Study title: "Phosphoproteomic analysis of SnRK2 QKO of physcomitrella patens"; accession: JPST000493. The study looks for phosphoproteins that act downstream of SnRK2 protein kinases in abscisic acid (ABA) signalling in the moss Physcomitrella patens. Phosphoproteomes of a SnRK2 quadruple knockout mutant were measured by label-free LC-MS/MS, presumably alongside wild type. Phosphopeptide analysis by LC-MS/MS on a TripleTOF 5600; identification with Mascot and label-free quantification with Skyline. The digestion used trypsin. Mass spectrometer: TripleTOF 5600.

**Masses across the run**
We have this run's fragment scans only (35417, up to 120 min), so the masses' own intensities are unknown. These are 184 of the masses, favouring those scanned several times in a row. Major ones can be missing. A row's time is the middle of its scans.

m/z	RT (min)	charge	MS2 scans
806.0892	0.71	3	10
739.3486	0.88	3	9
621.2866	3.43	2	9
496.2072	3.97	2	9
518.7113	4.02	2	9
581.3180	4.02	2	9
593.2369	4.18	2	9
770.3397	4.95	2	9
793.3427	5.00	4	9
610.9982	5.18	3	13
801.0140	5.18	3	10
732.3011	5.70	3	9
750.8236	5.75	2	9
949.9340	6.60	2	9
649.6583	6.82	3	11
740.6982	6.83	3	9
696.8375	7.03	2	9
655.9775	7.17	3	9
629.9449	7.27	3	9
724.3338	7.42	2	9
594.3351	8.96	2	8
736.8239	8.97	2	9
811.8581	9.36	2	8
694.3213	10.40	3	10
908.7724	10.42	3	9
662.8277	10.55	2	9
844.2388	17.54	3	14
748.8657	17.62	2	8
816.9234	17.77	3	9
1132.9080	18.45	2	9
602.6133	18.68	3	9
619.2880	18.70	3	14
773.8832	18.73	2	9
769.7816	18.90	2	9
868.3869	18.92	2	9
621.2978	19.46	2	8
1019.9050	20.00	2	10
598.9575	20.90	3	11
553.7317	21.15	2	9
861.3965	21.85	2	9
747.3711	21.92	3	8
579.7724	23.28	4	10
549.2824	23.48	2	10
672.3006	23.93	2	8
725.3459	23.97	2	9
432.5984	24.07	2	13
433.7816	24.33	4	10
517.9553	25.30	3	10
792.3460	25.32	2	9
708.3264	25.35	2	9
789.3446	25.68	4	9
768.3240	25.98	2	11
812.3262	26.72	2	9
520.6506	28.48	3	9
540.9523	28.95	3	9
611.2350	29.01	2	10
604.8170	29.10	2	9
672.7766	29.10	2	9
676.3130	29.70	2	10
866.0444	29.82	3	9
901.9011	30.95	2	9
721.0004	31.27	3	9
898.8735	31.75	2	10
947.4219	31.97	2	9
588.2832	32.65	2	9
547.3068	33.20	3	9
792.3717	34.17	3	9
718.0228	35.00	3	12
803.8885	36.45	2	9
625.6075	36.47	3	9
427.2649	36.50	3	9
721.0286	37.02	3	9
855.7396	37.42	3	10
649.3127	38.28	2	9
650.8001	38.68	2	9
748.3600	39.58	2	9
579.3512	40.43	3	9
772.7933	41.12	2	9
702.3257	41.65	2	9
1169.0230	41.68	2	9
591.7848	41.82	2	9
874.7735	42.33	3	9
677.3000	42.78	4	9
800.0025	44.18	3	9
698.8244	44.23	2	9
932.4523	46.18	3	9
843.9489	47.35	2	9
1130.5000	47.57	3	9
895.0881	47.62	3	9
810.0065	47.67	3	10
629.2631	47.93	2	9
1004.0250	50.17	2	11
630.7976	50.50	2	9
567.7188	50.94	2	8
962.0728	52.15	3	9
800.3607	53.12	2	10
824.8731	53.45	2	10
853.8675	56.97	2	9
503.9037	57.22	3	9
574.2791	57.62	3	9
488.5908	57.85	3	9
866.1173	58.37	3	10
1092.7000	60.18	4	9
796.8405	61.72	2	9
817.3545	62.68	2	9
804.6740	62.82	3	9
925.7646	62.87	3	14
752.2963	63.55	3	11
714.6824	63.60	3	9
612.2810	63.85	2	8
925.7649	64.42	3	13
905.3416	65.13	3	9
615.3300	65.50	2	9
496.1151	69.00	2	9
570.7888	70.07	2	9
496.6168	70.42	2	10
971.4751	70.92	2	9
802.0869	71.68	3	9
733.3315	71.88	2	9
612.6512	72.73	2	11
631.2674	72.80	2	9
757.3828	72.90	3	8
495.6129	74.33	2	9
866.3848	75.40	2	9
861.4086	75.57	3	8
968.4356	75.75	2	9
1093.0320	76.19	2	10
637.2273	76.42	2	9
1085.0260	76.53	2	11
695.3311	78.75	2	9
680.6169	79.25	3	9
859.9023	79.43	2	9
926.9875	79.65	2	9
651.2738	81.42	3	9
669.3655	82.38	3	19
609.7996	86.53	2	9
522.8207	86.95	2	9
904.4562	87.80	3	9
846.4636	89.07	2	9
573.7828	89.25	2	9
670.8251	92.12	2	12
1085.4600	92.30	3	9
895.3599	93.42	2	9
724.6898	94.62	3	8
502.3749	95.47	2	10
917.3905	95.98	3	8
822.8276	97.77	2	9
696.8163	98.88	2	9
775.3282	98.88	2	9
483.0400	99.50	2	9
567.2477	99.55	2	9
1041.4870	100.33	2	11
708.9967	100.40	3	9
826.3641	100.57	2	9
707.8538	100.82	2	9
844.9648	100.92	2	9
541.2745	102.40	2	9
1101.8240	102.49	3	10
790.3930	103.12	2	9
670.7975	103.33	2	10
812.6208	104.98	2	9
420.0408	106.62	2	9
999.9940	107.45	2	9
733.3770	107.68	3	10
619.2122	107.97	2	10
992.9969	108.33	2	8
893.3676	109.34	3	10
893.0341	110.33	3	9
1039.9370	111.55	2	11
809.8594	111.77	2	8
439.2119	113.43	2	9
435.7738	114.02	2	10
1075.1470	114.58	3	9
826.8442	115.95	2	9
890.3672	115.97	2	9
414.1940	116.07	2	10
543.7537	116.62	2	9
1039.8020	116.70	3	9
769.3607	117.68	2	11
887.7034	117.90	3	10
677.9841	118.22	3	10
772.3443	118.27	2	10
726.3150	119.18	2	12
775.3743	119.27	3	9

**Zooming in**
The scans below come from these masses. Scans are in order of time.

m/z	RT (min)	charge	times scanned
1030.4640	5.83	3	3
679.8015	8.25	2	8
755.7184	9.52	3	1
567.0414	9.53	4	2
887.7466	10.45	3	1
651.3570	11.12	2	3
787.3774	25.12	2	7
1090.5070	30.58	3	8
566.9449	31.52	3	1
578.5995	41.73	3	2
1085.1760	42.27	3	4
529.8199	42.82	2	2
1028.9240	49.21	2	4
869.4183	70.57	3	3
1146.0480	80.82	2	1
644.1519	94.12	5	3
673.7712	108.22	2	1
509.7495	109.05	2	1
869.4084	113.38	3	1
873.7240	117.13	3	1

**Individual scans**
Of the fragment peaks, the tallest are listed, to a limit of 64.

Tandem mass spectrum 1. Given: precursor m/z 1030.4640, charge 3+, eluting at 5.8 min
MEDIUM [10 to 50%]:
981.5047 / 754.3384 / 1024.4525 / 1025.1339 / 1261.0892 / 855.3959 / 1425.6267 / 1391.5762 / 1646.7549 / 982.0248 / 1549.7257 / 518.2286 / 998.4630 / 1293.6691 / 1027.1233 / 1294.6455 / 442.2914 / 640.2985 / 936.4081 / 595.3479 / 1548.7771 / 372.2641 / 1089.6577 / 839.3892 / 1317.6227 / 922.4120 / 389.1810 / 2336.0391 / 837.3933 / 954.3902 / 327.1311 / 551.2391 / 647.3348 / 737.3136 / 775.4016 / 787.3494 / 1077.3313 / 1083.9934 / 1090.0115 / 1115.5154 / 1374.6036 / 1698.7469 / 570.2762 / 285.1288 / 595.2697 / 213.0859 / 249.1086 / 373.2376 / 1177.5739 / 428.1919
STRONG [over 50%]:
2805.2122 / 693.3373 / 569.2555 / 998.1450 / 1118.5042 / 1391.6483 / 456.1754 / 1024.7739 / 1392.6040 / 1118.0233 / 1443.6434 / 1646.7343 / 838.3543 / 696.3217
Interpreted peaks:
372.2641  y3 +PKK
693.3373  y6 +PGS(+79.97)
1391.6483  y12
696.3217  y12^2
1549.7257  y14 +SA
1646.7343  y15 +P
1118.0233  y20^2
2336.0391  y21 +T
1261.0892  y23^2 +AN
1317.6227  y24^2 +I
213.0859  b2 +PD
327.1311  b3 +N
456.1754  b4 +E
569.2555  b5 +I
640.2985  b6 +A
754.3384  b7 +N
855.3959  b8 +T
1115.5154  b10 +PY
1443.6434  b13 +QEA
1698.7469  b16 +PSA
595.3479  y6-H3PO4
1293.6691  y12-H3PO4
1374.6036  y12-NH3
647.3348  y12-H3PO4^2
1548.7771  y15-H3PO4
551.2391  b5-H2O
737.3136  b7-NH3
837.3933  b8-H2O
838.3543  b8-NH3
1425.6267  b13-H2O
1024.4525  prec-H2O^3
1024.7739  prec-NH3^3
518.2286  int PYQE
Plausible peptides: {"PDNEIANTPYQEAPSAPETNQEPGS(+79.97)PKK": "strong"}

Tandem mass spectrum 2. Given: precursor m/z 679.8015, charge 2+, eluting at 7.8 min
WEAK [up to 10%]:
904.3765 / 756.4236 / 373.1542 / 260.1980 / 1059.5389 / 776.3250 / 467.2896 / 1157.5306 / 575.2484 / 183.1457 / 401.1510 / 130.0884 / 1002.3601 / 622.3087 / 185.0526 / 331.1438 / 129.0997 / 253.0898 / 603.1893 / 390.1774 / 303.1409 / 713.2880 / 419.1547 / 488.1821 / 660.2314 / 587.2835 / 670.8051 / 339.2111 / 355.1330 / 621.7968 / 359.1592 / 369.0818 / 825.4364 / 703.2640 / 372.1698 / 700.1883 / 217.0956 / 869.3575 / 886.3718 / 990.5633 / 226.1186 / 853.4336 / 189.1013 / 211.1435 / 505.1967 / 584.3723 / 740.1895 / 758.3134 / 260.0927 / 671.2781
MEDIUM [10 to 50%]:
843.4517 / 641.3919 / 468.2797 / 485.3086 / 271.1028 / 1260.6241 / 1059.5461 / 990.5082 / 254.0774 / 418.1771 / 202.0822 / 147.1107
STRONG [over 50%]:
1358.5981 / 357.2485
Interpreted peaks:
147.1107  y1 +K
260.1980  y2 +L
357.2485  y3 +P
485.3086  y4 +Q
584.3723  y5 +V
641.3919  y6 +G
756.4236  y7 +D
843.4517  y8 +S
990.5082  y9 +F
1157.5306  y10 +S(+79.97)
202.0822  b2 +SN
369.0818  b3 +S(+79.97)
603.1893  b5 +FS
1002.3601  b9
130.0884  y1-NH3
468.2797  y4-NH3
825.4364  y8-H2O
1059.5461  y10-H3PO4
185.0526  b2-NH3
271.1028  b3-H3PO4
418.1771  b4-H3PO4
505.1967  b5-H3PO4
700.1883  b6-H2O
776.3250  b8-H3PO4
904.3765  b9-H3PO4
670.8051  prec-H2O^2
671.2781  prec-NH3^2
1358.5981  prec
211.1435  int PL
226.1186  int QP
Plausible peptides: {"SNS(+79.97)FSDGVQPLK": "very strong"}

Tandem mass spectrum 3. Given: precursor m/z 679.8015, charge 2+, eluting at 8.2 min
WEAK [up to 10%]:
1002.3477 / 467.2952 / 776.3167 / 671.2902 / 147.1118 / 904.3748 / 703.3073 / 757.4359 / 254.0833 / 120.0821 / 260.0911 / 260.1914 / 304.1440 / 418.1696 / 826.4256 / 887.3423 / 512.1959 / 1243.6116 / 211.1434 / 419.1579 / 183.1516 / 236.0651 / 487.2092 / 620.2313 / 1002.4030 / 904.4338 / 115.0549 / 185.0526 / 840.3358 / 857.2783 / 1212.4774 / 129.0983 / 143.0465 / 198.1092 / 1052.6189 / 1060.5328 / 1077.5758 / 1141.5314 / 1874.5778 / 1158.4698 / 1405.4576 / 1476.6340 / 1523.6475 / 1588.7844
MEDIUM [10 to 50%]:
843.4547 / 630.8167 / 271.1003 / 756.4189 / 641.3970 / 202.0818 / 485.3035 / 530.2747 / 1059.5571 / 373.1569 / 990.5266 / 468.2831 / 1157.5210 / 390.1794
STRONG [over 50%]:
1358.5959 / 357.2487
The same precursor as scan 2 and at about the same time. Shared peaks include scan 2's y1, y3, y4, y6, y7, y8, y9 and y10.
Interpreted peaks:
147.1118  y1 +K
357.2487  y3 +PL
485.3035  y4 +Q
641.3970  y6 +GV
756.4189  y7 +D
843.4547  y8 +S
990.5266  y9 +F
1157.5210  y10 +S(+79.97)
202.0818  b2 +SN
1002.3477  b9
1212.4774  b11 +PL
467.2952  y4-H2O
468.2831  y4-NH3
826.4256  y8-NH3
1059.5571  y10-H3PO4
530.2747  y10-H3PO4^2
185.0526  b2-NH3
271.1003  b3-H3PO4
418.1696  b4-H3PO4
620.2313  b6-H3PO4
776.3167  b8-H3PO4
857.2783  b8-NH3
904.3748  b9-H3PO4
630.8167  prec-H3PO4^2
671.2902  prec-NH3^2
1358.5959  prec
211.1434  int PL
120.0821  F immonium
Plausible peptides: {"SNS(+79.97)FSDGVQPLK": "very strong"}

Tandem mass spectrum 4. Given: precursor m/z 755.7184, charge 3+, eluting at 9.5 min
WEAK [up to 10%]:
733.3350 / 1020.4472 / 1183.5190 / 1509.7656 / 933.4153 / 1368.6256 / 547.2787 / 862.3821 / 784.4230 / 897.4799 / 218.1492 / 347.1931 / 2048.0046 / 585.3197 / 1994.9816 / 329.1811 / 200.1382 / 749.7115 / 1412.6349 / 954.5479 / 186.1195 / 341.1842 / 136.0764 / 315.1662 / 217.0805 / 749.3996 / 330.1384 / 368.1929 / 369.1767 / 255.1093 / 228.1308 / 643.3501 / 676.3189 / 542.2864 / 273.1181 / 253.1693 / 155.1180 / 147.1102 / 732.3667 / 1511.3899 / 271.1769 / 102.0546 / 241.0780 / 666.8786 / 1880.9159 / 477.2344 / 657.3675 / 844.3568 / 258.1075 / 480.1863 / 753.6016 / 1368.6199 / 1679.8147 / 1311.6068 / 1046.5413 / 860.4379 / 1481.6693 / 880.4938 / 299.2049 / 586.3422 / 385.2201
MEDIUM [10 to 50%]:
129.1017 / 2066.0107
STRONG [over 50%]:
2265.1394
Interpreted peaks:
147.1102  y1 +K
218.1492  y2 +A
347.1931  y3 +E
547.2787  y5 +AE
676.3189  y6 +E
733.3350  y7 +G
862.3821  y8 +E
933.4153  y9 +A
1020.4472  y10 +S
1183.5190  y11 +Y
1311.6068  y12 +K
1368.6256  y13 +G
1880.9159  y18
1994.9816  y19 +N
2066.0107  y20 +A
200.1382  b2 +AK
271.1769  b3 +A
385.2201  b4 +N
784.4230  b8
954.5479  b10 +LG
666.8786  b13^2 +KYS
2048.0046  b20
129.1017  y1-H2O
329.1811  y3-H2O
844.3568  y8-H2O
732.3667  y14-H2O^2
253.1693  b3-H2O
368.1929  b4-NH3
880.4938  b9-NH3
749.7115  prec-H2O^3
2265.1394  prec
255.1093  int ANS-H2O
258.1075  int AEG
273.1181  int ANS
315.1662  int NSL
102.0546  E immonium
136.0764  Y immonium
Plausible peptides: {"AKANSLAQLGKYSAEGEAEEAK": "very strong"}

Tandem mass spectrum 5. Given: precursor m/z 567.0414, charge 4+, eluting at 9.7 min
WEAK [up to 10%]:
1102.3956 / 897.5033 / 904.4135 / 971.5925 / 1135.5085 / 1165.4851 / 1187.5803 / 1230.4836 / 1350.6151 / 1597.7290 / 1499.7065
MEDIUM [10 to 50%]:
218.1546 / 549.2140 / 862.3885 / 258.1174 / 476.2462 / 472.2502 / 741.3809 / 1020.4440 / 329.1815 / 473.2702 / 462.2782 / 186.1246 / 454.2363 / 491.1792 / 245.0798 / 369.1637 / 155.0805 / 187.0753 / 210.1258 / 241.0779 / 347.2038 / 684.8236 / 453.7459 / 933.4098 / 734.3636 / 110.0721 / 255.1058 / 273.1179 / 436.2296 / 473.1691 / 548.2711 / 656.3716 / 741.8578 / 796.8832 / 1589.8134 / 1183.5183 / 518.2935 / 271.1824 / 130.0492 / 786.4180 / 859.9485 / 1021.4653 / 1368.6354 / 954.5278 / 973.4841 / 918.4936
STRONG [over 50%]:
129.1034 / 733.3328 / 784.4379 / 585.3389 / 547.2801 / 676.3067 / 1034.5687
Same neutral mass as scan 4, at another charge and at about the same time. The peaks in common include that scan's y5, y6, y7, y8, y9, y10, y11 and y13.
Interpreted peaks:
547.2801  y5
676.3067  y6 +E
733.3328  y7 +G
862.3885  y8 +E
933.4098  y9 +A
1020.4440  y10 +S
1183.5183  y11 +Y
1368.6354  y13 +GK
684.8236  y13^2
472.2502  b5
585.3389  b6 +L
656.3716  b7 +A
784.4379  b8 +Q
897.5033  b9 +L
954.5278  b10 +G
1589.8134  b16
859.9485  b17^2 +E
129.1034  y1-H2O
329.1815  y3-H2O
1165.4851  y11-H2O
1350.6151  y13-H2O
796.8832  y15-NH3^2
454.2363  b5-H2O
786.4180  b16-H2O^2
186.1246  int GK
273.1179  int ANS
Plausible peptides: {"AKANSLAQLGKYSAEGEAEEAK": "very strong"}

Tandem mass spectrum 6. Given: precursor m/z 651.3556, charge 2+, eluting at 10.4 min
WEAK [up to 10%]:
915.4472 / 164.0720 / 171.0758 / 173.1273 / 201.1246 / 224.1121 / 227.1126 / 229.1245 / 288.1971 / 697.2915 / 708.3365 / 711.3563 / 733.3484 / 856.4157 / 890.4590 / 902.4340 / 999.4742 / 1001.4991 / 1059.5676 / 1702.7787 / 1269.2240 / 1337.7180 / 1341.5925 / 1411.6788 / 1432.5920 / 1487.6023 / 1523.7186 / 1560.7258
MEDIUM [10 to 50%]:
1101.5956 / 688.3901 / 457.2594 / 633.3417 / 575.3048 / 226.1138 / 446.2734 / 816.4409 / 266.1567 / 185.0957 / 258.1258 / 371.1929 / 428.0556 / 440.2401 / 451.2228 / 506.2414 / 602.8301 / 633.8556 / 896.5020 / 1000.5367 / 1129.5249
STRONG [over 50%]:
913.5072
Interpreted peaks:
446.2734  y4
575.3048  y5 +E
688.3901  y6 +L
913.5072  y8 +PQ
457.2594  y8^2
1000.5367  y9 +S
1101.5956  y10 +T
201.1246  b2 +VT
371.1929  b4-H2O
173.1273  a2
Plausible peptides: {"VTTSPQLESLAR": "very strong"}

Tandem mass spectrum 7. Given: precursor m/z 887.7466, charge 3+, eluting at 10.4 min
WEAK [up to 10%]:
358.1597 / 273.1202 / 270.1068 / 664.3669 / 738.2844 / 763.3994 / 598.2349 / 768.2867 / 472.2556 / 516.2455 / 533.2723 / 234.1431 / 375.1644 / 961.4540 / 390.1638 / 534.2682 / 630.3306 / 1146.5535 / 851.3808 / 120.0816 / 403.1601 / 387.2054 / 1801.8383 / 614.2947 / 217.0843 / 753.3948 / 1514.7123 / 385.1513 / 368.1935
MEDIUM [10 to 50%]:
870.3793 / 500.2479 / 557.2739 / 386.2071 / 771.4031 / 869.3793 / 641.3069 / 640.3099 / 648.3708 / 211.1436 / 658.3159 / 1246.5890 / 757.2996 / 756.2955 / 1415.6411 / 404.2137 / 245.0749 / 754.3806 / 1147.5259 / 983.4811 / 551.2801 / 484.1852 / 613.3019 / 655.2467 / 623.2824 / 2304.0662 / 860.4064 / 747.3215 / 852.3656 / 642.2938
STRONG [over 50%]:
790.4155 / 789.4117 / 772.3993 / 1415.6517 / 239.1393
Interpreted peaks:
234.1431  y2 +SK
648.3708  y6
763.3994  y7 +D
983.4811  y9 +GY
1146.5535  y10 +Y
1415.6517  y13 +PGD
1514.7123  y14 +V
1801.8383  y17 +TGE
2304.0662  y21
245.0749  b2 +DE
358.1597  b3 +I
747.3215  b6 +PEY
860.4064  b7 +L
961.4540  b8 +T
1147.5259  b10 +GE
1246.5890  b11 +V
217.0843  a2
270.1068  int PGD
390.1638  int PEY
120.0816  F immonium
Plausible peptides: {"DEIPEYLTGEVPGDYGYDPFGLSK": "very strong"}

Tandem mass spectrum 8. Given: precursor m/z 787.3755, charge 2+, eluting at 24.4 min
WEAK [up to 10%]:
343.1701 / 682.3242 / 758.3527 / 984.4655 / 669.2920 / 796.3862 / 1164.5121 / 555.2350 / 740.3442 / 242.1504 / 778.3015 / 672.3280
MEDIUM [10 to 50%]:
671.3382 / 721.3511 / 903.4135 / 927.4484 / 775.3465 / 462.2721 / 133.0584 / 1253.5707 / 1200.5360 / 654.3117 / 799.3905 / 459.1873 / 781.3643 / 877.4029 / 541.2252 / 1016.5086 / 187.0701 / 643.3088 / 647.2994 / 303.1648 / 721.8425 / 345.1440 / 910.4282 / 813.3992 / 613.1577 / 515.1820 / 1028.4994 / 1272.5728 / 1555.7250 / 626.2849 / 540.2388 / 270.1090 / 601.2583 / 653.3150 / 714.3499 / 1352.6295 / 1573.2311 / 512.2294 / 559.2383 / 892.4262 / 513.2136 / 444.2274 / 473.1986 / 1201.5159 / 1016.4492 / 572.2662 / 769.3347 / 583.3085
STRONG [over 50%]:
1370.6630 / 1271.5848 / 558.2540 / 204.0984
Interpreted peaks:
133.0584  y1 +N
204.0984  y2 +A
303.1648  y3 +V
647.2994  y7
775.3465  y8 +Q
903.4135  y9 +Q
1016.5086  y10 +L
345.1440  b4
459.1873  b5 +N
558.2540  b6 +V
671.3382  b7 +L
799.3905  b8 +Q
927.4484  b9 +Q
1028.4994  b10 +T
1200.5360  b12 +GD
1271.5848  b13 +A
1370.6630  b14 +V
187.0701  y2-NH3
270.1090  b3-H2O
540.2388  b6-H2O
541.2252  b6-NH3
653.3150  b7-H2O
654.3117  b7-NH3
910.4282  b9-NH3
1253.5707  b13-H2O
1352.6295  b14-H2O
242.1504  int LQ
Plausible peptides: {"DTAGNVLQQTGDAVAN": "very strong"}

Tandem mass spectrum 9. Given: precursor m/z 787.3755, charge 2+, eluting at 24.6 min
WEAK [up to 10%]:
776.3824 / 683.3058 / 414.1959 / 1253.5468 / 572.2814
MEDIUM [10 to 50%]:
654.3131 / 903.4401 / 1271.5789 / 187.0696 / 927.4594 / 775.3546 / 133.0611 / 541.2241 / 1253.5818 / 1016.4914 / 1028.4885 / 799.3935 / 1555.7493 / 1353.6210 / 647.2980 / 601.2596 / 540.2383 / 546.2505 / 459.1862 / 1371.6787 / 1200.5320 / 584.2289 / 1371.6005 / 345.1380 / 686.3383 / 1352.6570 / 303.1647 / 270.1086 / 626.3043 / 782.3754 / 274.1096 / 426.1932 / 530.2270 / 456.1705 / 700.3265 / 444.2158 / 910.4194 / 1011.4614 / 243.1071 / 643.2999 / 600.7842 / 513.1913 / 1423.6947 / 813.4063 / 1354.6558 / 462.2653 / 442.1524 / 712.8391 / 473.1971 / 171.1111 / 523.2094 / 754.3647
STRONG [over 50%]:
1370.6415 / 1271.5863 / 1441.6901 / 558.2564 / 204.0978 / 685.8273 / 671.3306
Same precursor as scan 8 and at about the same time. The peaks in common include scan 8's b13, b14, y1, y2, y3, y7, y8 and y10.
Interpreted peaks:
133.0611  y1 +N
204.0978  y2 +A
303.1647  y3 +V
546.2505  y6 +GDA
647.2980  y7 +T
775.3546  y8 +Q
1016.4914  y10 +LQ
345.1380  b4
459.1862  b5 +N
558.2564  b6 +V
671.3306  b7 +L
799.3935  b8 +Q
927.4594  b9 +Q
1028.4885  b10 +T
1200.5320  b12 +GD
1271.5863  b13 +A
1370.6415  b14 +V
1441.6901  b15 +A
187.0696  y2-NH3
270.1086  b3-H2O
442.1524  b5-NH3
540.2383  b6-H2O
541.2241  b6-NH3
654.3131  b7-NH3
782.3754  b8-NH3
910.4194  b9-NH3
1011.4614  b10-NH3
1253.5818  b13-H2O
1352.6570  b14-H2O
1353.6210  b14-NH3
1423.6947  b15-H2O
171.1111  int AV
243.1071  int AGN
Plausible peptides: {"DTAGNVLQQTGDAVAN": "very strong"}

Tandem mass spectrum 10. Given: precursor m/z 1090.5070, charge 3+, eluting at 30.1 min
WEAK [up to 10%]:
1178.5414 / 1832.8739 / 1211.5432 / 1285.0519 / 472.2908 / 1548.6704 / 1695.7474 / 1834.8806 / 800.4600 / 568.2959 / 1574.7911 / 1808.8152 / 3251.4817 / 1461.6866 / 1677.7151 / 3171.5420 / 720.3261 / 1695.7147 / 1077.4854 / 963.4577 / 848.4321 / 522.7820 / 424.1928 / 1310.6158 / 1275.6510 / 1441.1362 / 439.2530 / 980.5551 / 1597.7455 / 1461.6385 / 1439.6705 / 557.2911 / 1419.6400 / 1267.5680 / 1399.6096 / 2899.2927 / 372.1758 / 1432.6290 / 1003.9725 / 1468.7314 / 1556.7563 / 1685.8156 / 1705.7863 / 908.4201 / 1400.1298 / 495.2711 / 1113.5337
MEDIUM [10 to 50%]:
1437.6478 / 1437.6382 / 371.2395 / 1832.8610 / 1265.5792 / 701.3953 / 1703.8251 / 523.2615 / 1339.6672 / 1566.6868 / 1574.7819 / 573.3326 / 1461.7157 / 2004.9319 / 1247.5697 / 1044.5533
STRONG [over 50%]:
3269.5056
Interpreted peaks:
371.2395  y3 +PVR
472.2908  y4 +T
573.3326  y5 +T
701.3953  y6 +Q
800.4600  y7 +V
1044.5533  y9 +PM(+15.99)
522.7820  y9^2
1211.5432  y10 +S(+79.97)
1437.6478  y12 +PE
1566.6868  y13 +E
1695.7147  y14 +E
1808.8152  y15 +I
2004.9319  y17 +PV
424.1928  b4
523.2615  b5 +V
848.4321  b8 +PVE
963.4577  b9 +D
1077.4854  b10 +N
1178.5414  b11 +T
1265.5792  b12 +S
1461.6866  b14 +PV
1574.7819  b15 +I
1703.8251  b16 +E
1832.8610  b17 +E
1285.0519  b23^2
1399.6096  b25^2 +QT
2899.2927  b26 +T
980.5551  y9-CH4SO
557.2911  y10-H3PO4^2
1339.6672  y12-H3PO4
1419.6400  y12-H2O
1468.7314  y13-H3PO4
1548.6704  y13-H2O
1597.7455  y14-H3PO4
1677.7151  y14-H2O
1267.5680  y22-NH3^2
1247.5697  b12-H2O
1556.7563  b15-H2O
1685.8156  b16-H2O
908.4201  b17-NH3^2
1441.1362  b26-H2O^2
3269.5056  prec
372.1758  int IEE
439.2530  int PVIE
568.2959  int PVIEE
Plausible peptides: {"HTGQVPVEDNTSPVIEEPES(+79.97)PM(+15.99)VQTTPVR": "very strong"}

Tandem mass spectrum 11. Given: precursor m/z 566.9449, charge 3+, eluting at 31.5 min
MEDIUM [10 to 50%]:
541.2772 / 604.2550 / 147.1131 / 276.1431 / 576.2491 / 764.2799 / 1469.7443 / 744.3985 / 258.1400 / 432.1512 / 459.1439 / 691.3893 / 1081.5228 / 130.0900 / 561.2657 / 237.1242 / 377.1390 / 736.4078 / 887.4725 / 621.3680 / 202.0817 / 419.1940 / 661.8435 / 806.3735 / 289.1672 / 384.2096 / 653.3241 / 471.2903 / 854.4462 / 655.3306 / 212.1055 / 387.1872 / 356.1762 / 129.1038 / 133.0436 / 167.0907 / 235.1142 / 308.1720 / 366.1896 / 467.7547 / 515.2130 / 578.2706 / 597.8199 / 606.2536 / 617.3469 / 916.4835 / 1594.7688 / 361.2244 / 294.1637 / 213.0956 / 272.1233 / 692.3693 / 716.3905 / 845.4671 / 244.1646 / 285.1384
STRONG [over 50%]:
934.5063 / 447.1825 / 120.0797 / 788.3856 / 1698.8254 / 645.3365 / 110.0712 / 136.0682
Interpreted peaks:
147.1131  y1 +K
788.3856  y6
887.4725  y7 +V
1081.5228  y9 +GH
541.2772  y9^2
597.8199  y10^2 +I
661.8435  y11^2 +Q
1469.7443  y12 +F
377.1390  b3 +NDF
258.1400  y2-H2O
387.1872  y3-H2O
653.3241  y11-NH3^2
202.0817  a2
561.2657  prec-NH3^3
1698.8254  prec
308.1720  int IGH
110.0712  H immonium
120.0797  F immonium
Plausible peptides: {"NDFQIGHVHFVEEK": "very strong"}

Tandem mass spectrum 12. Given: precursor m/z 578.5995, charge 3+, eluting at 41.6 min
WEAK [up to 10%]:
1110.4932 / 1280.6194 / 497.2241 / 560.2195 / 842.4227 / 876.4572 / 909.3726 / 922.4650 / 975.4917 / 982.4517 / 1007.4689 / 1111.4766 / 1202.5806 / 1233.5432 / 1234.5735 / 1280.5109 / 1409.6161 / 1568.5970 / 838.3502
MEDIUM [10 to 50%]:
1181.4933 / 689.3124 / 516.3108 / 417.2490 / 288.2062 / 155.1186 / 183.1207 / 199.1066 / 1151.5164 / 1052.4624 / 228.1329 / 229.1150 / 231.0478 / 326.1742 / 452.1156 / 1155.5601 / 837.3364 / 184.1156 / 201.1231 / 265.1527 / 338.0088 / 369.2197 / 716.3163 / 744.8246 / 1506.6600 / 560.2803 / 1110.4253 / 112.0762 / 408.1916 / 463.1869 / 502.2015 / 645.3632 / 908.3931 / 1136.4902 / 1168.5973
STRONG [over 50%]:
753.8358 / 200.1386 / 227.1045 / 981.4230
Interpreted peaks:
288.2062  y2 +LR
417.2490  y3 +E
516.3108  y4 +V
645.3632  y5 +E
1181.4933  y8 +AGC(+305.07)
1409.6161  y10 +EV
1506.6600  y11 +P
753.8358  y11^2
228.1329  b2 +NL
744.8246  y11-H2O^2
200.1386  a2
326.1742  int PEV
Plausible peptides: {"NLPEVAGC(+305.07)EVELR": "strong"}

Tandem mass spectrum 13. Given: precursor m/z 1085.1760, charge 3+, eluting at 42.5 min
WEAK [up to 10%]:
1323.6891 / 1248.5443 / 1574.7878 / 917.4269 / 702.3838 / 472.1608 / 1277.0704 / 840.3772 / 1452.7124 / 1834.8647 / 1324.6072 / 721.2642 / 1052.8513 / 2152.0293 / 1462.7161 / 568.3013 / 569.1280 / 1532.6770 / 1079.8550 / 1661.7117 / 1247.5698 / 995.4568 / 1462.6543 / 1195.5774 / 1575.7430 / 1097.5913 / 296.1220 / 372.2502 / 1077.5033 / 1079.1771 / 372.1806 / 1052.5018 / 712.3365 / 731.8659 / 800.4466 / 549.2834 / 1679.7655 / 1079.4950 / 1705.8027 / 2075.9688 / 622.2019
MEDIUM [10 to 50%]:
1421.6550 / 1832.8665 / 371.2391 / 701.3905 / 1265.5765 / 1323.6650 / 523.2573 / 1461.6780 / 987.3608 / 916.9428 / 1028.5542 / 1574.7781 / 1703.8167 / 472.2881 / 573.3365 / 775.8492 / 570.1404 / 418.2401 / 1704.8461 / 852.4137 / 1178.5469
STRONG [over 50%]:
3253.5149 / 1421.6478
Against scan 10, this peptide measures about 15.99 Da lighter. Recurring here: that scan's b15, b16, b17, y3, y4, y5, y6 and y7. Moved by the same mass, divided by the ion's charge: scan 10's b23^2 to 1277.0704, y9 to 1028.5542, y12 to 1421.6478.
Interpreted peaks:
371.2391  y3 +PVR
472.2881  y4 +T
573.3365  y5 +T
701.3905  y6 +Q
800.4466  y7 +V
1028.5542  y9 +PM
1195.5774  y10 +S(+79.97)
1324.6072  y11 +E
1421.6478  y12 +P
775.8492  y13^2 +E
1679.7655  y14 +E
840.3772  y14^2
2075.9688  y18
523.2573  b5
1077.5033  b10
1178.5469  b11 +T
1265.5765  b12 +S
1461.6780  b14 +PV
1574.7781  b15 +I
1703.8167  b16 +E
852.4137  b16^2
1832.8665  b17 +E
916.9428  b17^2
1277.0704  b23^2
1097.5913  y10-H3PO4
549.2834  y10-H3PO4^2
1323.6650  y12-H3PO4
1452.7124  y13-H3PO4
1532.6770  y13-H2O
1661.7117  y14-H2O
1247.5698  b12-H2O
1248.5443  b12-NH3
1052.5018  prec-H3PO4^3
1079.1771  prec-H2O^3
1079.4950  prec-NH3^3
3253.5149  prec
568.3013  int PVIEE
721.2642  int PES(+79.97)PMV
Plausible peptides: {"HTGQVPVEDNTSPVIEEPES(+79.97)PMVQTTPVR": "very strong"}

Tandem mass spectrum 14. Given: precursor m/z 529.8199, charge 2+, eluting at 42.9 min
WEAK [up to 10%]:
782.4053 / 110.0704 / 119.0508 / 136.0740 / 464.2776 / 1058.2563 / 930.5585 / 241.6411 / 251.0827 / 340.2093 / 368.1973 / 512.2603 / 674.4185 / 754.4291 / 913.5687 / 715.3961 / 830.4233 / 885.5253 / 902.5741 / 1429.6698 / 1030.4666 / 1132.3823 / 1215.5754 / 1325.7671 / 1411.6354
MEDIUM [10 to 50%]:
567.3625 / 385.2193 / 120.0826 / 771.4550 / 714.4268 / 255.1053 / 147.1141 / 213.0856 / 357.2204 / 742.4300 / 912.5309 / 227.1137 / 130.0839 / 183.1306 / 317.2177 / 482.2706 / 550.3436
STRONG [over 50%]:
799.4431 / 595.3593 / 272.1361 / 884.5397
Interpreted peaks:
147.1141  y1 +K
317.2177  y3 +GL
464.2776  y4 +F
674.4185  y6 +PI
272.1361  b2 +RD
385.2193  b3 +I
482.2706  b4 +P
241.6411  b4^2
595.3593  b5 +I
742.4300  b6 +F
799.4431  b7 +G
912.5309  b8 +L
130.0839  y1-NH3
884.5397  y8-H2O
885.5253  y8-NH3
255.1053  b2-NH3
368.1973  b3-NH3
782.4053  b7-NH3
357.2204  a3
567.3625  a5
714.4268  a6
771.4550  a7
120.0826  F immonium
Plausible peptides: {"RDIPIFGLK": "very strong"}

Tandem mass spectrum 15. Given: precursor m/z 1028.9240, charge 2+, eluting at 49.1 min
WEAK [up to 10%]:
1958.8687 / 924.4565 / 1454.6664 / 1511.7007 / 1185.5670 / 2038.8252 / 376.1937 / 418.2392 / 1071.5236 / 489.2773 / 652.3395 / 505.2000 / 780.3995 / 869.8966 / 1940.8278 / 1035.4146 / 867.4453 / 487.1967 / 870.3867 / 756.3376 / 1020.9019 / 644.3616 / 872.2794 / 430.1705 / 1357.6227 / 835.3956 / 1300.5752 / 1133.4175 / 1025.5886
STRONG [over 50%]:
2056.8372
Interpreted peaks:
376.1937  y3 +NSR
489.2773  y4 +L
652.3395  y5 +Y
780.3995  y6 +Q
867.4453  y7 +S
924.4565  y8 +G
1071.5236  y9 +F
1185.5670  y10 +N
1300.5752  y11 +D
1357.6227  y12 +G
1454.6664  y13 +P
1511.7007  y14 +G
756.3376  y14^2
835.3956  y16^2 +GT
872.2794  b9
869.8966  y17-H3PO4^2
505.2000  b6-H3PO4
1035.4146  b11-H3PO4
2056.8372  prec
Plausible peptides: {"YGS(+79.97)GTGPGDNFGSQYLNSR": "moderate", "YGSGT(+79.97)GPGDNFGSQYLNSR": "very weak"}

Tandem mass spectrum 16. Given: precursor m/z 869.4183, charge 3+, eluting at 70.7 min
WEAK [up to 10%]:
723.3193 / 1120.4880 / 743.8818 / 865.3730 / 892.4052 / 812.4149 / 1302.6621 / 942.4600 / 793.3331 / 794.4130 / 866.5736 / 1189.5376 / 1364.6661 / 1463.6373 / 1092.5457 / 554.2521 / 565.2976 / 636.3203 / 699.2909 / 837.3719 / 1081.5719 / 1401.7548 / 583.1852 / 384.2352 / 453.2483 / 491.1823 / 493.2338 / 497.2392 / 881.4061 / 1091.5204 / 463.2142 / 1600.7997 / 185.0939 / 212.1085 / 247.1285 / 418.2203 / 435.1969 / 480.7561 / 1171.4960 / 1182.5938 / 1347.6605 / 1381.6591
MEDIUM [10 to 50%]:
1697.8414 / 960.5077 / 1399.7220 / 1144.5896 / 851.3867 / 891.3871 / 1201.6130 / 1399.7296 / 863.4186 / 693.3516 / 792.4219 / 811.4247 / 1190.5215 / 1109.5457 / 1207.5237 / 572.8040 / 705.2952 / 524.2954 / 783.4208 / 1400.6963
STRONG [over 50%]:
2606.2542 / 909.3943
Interpreted peaks:
565.2976  y5
693.3516  y7 +GA
792.4219  y8 +V
960.5077  y10 +PA
480.7561  y10^2
1144.5896  y12 +PS
572.8040  y12^2
1201.6130  y13 +G
1302.6621  y14 +T
1399.7220  y15 +P
743.8818  y16^2 +S
1600.7997  y17 +N
1697.8414  y18 +P
942.4600  y19^2 +W
384.2352  b3 +RLN
723.3193  b6 +S(+79.97)AT
909.3943  b7 +W
1120.4880  b9 +PN
1207.5237  b10 +S
453.2483  b4-H3PO4
524.2954  b5-H3PO4
705.2952  b6-H2O
811.4247  b7-H3PO4
891.3871  b7-H2O
1109.5457  b10-H3PO4
1364.6661  b13-H3PO4
863.4186  prec-H2O^3
554.2521  int PNSPTG
Plausible peptides: {"RLNS(+79.97)ATWPNSPTGPSPAVGAFEAAK": "very strong"}

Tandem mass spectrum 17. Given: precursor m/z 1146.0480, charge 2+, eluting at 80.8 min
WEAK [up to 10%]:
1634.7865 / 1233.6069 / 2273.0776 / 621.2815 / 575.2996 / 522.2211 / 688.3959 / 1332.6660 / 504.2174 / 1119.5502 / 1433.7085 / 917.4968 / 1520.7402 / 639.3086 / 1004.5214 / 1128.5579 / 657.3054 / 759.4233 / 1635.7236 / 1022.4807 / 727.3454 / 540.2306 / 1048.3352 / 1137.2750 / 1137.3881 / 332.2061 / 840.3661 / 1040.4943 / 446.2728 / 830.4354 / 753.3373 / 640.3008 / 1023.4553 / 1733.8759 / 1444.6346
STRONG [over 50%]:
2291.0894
Interpreted peaks:
575.2996  y5
688.3959  y6 +I
759.4233  y7 +A
917.4968  y9 +SA
1004.5214  y10 +S
1119.5502  y11 +D
1233.6069  y12 +N
1332.6660  y13 +V
1433.7085  y14 +T
1520.7402  y15 +S
1634.7865  y16 +N
1733.8759  y17 +V
657.3054  b6
540.2306  b5-H2O
639.3086  b6-H2O
753.3373  b7-H2O
840.3661  b8-H2O
1040.4943  b10-H2O
2291.0894  prec
Plausible peptides: {"EPETTVNSTVNDSSAAIEDALK": "very strong"}

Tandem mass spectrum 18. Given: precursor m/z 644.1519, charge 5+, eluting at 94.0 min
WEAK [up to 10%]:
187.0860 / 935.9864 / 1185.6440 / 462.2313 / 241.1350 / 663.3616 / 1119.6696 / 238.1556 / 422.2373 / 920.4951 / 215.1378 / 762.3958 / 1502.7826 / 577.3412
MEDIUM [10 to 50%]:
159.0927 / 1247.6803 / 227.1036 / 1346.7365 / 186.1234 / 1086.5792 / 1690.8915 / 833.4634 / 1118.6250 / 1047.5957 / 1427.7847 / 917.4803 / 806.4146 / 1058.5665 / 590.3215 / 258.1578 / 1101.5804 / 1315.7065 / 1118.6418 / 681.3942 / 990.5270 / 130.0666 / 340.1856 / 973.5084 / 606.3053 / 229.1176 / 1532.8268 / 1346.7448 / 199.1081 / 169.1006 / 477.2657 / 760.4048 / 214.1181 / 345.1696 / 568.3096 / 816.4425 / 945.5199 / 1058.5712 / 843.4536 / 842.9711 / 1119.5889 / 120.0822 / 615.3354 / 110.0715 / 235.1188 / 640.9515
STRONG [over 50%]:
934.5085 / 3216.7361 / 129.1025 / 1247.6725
Interpreted peaks:
422.2373  y3 +FQK
590.3215  y5 +PA
833.4634  y7 +SR
934.5085  y8 +T
1047.5957  y9 +I
1118.6250  y10 +A
1247.6725  y11 +E
1346.7448  y12 +V
1532.8268  y13 +W
1690.8915  y15 +SA
214.1181  b2 +NV
568.3096  b5 +KPE
681.3942  b6 +L
1427.7847  b12
842.9711  b15^2 +VSA
935.9864  b16^2 +W
129.1025  y1-H2O
816.4425  y7-NH3
917.4803  y8-NH3
615.3354  y11-H2O^2
186.1234  a2
3216.7361  prec
199.1081  int PE-CO
215.1378  int IT
227.1036  int PE
229.1176  int VE
235.1188  int PH
340.1856  int PEL
110.0715  H immonium
120.0822  F immonium
159.0927  W immonium
Plausible peptides: {"NVKPELLENRPHVSAWVEAITSRPAFQK": "very strong"}

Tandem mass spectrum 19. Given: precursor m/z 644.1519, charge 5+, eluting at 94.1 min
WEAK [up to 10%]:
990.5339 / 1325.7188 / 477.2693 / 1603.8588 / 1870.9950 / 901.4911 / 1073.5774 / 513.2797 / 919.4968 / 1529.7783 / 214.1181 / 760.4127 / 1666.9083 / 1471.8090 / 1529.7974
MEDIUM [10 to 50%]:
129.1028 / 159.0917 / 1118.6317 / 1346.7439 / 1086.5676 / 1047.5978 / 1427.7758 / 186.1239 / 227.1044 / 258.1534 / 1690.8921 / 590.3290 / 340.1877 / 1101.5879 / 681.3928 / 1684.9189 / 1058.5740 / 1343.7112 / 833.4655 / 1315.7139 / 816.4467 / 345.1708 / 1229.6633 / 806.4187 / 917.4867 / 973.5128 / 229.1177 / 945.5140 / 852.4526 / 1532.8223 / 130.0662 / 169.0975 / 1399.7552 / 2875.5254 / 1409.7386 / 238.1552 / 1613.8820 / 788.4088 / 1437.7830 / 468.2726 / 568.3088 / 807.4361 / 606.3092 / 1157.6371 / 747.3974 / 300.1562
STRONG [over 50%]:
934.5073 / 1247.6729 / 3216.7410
The same precursor as scan 18 and at about the same time. Recurring here: scan 18's y7, y8, y9, y10, y11, y12, y13 and y15.
Interpreted peaks:
590.3290  y5
833.4655  y7 +SR
934.5073  y8 +T
1047.5978  y9 +I
1118.6317  y10 +A
1247.6729  y11 +E
1346.7439  y12 +V
1532.8223  y13 +W
1603.8588  y14 +A
1690.8921  y15 +S
2875.5254  y25
214.1181  b2 +NV
568.3088  b5 +KPE
681.3928  b6 +L
1427.7758  b12
1613.8820  b14 +VS
807.4361  b14^2
1684.9189  b15 +A
1870.9950  b16 +W
129.1028  y1-H2O
917.4867  y8-NH3
1229.6633  y11-H2O
1666.9083  b15-H2O
186.1239  a2
3216.7410  prec
169.0975  int PA
227.1044  int PE
229.1177  int VE
300.1562  int VEA
340.1877  int PEL
513.2797  int LENR
159.0917  W immonium
Plausible peptides: {"NVKPELLENRPHVSAWVEAITSRPAFQK": "very strong"}

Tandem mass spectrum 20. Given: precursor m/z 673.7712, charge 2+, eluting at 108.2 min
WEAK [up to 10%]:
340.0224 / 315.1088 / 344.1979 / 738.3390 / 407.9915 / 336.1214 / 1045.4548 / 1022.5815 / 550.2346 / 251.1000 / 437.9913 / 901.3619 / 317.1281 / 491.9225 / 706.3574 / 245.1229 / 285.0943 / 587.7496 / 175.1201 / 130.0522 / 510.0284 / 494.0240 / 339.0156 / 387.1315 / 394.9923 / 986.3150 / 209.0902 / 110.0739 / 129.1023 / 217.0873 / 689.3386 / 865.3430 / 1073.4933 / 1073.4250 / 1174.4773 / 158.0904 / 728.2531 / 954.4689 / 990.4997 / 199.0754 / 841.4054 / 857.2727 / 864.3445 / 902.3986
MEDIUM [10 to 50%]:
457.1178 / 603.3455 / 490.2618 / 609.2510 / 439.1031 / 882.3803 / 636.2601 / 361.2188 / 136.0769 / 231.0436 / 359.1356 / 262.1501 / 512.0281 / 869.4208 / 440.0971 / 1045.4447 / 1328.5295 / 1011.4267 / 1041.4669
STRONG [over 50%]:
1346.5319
Interpreted peaks:
175.1201  y1 +R
262.1501  y2 +S
361.2188  y3 +V
490.2618  y4 +E
603.3455  y5 +I
1011.4267  y6 +C(+305.07)
1174.4773  y7 +Y
587.7496  y7^2
336.1214  b3 +GDY
857.2727  b5 +C(+305.07)I
986.3150  b6 +E
158.0904  y1-NH3
245.1229  y2-NH3
344.1979  y3-NH3
636.2601  y8-H2O^2
1346.5319  prec
136.0769  Y immonium
Plausible peptides: {"GDYC(+305.07)IEVSR": "strong"}

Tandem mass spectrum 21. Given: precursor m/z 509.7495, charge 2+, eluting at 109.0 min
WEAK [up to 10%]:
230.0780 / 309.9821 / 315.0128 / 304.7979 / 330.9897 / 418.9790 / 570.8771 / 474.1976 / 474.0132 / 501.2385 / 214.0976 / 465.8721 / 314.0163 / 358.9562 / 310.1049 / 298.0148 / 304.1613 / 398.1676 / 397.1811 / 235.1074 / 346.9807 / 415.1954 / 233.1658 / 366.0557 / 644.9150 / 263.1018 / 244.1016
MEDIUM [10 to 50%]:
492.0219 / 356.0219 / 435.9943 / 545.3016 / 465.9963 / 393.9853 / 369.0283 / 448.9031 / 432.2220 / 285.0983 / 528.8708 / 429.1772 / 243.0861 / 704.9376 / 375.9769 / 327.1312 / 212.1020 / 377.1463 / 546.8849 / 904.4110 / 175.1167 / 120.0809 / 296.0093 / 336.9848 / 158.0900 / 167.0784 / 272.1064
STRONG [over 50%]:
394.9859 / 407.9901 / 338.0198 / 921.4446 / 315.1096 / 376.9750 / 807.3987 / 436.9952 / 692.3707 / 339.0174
Interpreted peaks:
175.1167  y1 +R
304.1613  y2 +E
432.2220  y3 +Q
545.3016  y4 +L
692.3707  y5 +F
807.3987  y6 +D
921.4446  y7 +N
212.1020  b2 +PN
327.1312  b3 +D
474.1976  b4 +F
158.0900  y1-NH3
415.1954  y3-NH3
904.4110  y7-NH3
310.1049  b3-NH3
501.2385  prec-NH3^2
377.1463  int NDF
120.0809  F immonium
Plausible peptides: {"PNDFLQER": "very strong"}

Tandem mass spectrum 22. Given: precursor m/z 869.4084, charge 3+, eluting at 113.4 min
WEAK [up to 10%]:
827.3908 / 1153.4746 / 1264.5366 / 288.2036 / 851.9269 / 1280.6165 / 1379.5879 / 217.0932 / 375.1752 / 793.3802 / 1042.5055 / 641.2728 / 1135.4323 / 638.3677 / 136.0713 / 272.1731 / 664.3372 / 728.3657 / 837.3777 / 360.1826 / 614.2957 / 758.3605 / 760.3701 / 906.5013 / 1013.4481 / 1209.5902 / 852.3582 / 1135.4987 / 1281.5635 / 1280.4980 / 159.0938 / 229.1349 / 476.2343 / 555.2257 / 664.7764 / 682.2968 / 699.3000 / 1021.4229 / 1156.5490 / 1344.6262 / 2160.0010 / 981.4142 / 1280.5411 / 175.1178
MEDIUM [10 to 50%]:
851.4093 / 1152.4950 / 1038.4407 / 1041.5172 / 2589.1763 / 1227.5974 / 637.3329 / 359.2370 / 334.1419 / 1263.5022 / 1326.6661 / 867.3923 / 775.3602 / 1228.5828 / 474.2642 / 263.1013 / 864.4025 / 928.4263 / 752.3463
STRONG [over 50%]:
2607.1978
Interpreted peaks:
175.1178  y1 +R
288.2036  y2 +I
359.2370  y3 +A
474.2642  y4 +D
637.3329  y5 +Y
752.3463  y6 +D
867.3923  y7 +D
981.4142  y8 +N
1038.4407  y9 +G
1152.4950  y10 +N
1280.5411  y11 +Q
2160.0010  y18
758.3605  y19^3 +L
263.1013  b2 +FD
334.1419  b3 +A
827.3908  b7
928.4263  b8 +T
1041.5172  b9 +I
1227.5974  b10 +W
614.2957  b10^2
1326.6661  b11 +V
1021.4229  y9-NH3
1263.5022  y11-NH3
1209.5902  b10-H2O
159.0938  W immonium
Plausible peptides: {"FDALGWHTIWVQNGNDDYDAIR": "very strong"}

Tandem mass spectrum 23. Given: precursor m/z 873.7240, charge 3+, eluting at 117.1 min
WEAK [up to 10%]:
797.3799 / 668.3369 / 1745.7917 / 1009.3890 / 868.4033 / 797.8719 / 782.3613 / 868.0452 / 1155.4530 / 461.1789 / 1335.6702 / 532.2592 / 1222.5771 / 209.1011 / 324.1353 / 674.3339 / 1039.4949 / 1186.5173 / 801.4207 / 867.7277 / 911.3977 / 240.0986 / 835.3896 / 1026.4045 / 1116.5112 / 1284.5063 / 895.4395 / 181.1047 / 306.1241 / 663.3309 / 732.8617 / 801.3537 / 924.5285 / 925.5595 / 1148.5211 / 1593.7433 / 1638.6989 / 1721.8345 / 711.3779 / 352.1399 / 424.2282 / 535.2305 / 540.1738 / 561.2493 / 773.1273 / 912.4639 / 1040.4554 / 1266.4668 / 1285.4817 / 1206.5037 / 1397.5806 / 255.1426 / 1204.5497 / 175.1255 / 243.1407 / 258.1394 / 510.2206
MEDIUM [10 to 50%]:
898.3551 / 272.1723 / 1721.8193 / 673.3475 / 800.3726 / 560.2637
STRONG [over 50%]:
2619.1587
Interpreted peaks:
272.1723  y2 +PR
898.3551  y7
1026.4045  y8 +Q
1155.4530  y9 +E
1284.5063  y10 +E
1397.5806  y11 +L
1148.5211  y18^2
209.1011  b2 +HA
324.1353  b3 +D
560.2637  b5 +HV
673.3475  b6 +L
801.4207  b7 +K
1222.5771  b10 +EEY
1335.6702  b11 +L
668.3369  b11^2
732.8617  b12^2 +E
1593.7433  b13 +E
797.3799  b13^2
1721.8193  b14 +Q
1040.4554  b17^2 +PTC(+57.02)
255.1426  y2-NH3
800.3726  y7-H3PO4
1009.3890  y8-NH3
1186.5173  y10-H3PO4
1266.4668  y10-H2O
306.1241  b3-H2O
912.4639  b8-H2O
867.7277  prec-H2O^3
868.0452  prec-NH3^3
2619.1587  prec
Plausible peptides: {"HADHVLKEEYLEEQPTC(+57.02)ST(+79.97)PR": "moderate", "HADHVLKEEYLEEQPTC(+57.02)S(+79.97)TPR": "very weak", "HADHVLKEEYLEEQPT(+79.97)C(+57.02)STPR": "very weak"}

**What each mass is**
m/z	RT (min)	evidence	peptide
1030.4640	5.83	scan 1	PDNEIANTPYQEAPSAPETNQEPGS(+79.97)PKK
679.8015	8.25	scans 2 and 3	SNS(+79.97)FSDGVQPLK
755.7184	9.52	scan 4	AKANSLAQLGKYSAEGEAEEAK
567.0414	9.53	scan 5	AKANSLAQLGKYSAEGEAEEAK
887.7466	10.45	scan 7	DEIPEYLTGEVPGDYGYDPFGLSK
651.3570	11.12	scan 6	VTTSPQLESLAR
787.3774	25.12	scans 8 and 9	DTAGNVLQQTGDAVAN
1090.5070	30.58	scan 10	HTGQVPVEDNTSPVIEEPES(+79.97)PM(+15.99)VQTTPVR
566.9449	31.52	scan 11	NDFQIGHVHFVEEK
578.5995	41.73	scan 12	NLPEVAGC(+305.07)EVELR
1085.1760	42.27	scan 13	HTGQVPVEDNTSPVIEEPES(+79.97)PMVQTTPVR
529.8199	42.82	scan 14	RDIPIFGLK
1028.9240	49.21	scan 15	YGS(+79.97)GTGPGDNFGSQYLNSR (site uncertain)
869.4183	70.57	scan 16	RLNS(+79.97)ATWPNSPTGPSPAVGAFEAAK
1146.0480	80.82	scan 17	EPETTVNSTVNDSSAAIEDALK
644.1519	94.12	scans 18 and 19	NVKPELLENRPHVSAWVEAITSRPAFQK
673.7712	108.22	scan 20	GDYC(+305.07)IEVSR
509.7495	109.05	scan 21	PNDFLQER
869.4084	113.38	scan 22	FDALGWHTIWVQNGNDDYDAIR
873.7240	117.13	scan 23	HADHVLKEEYLEEQPTC(+57.02)ST(+79.97)PR (site uncertain)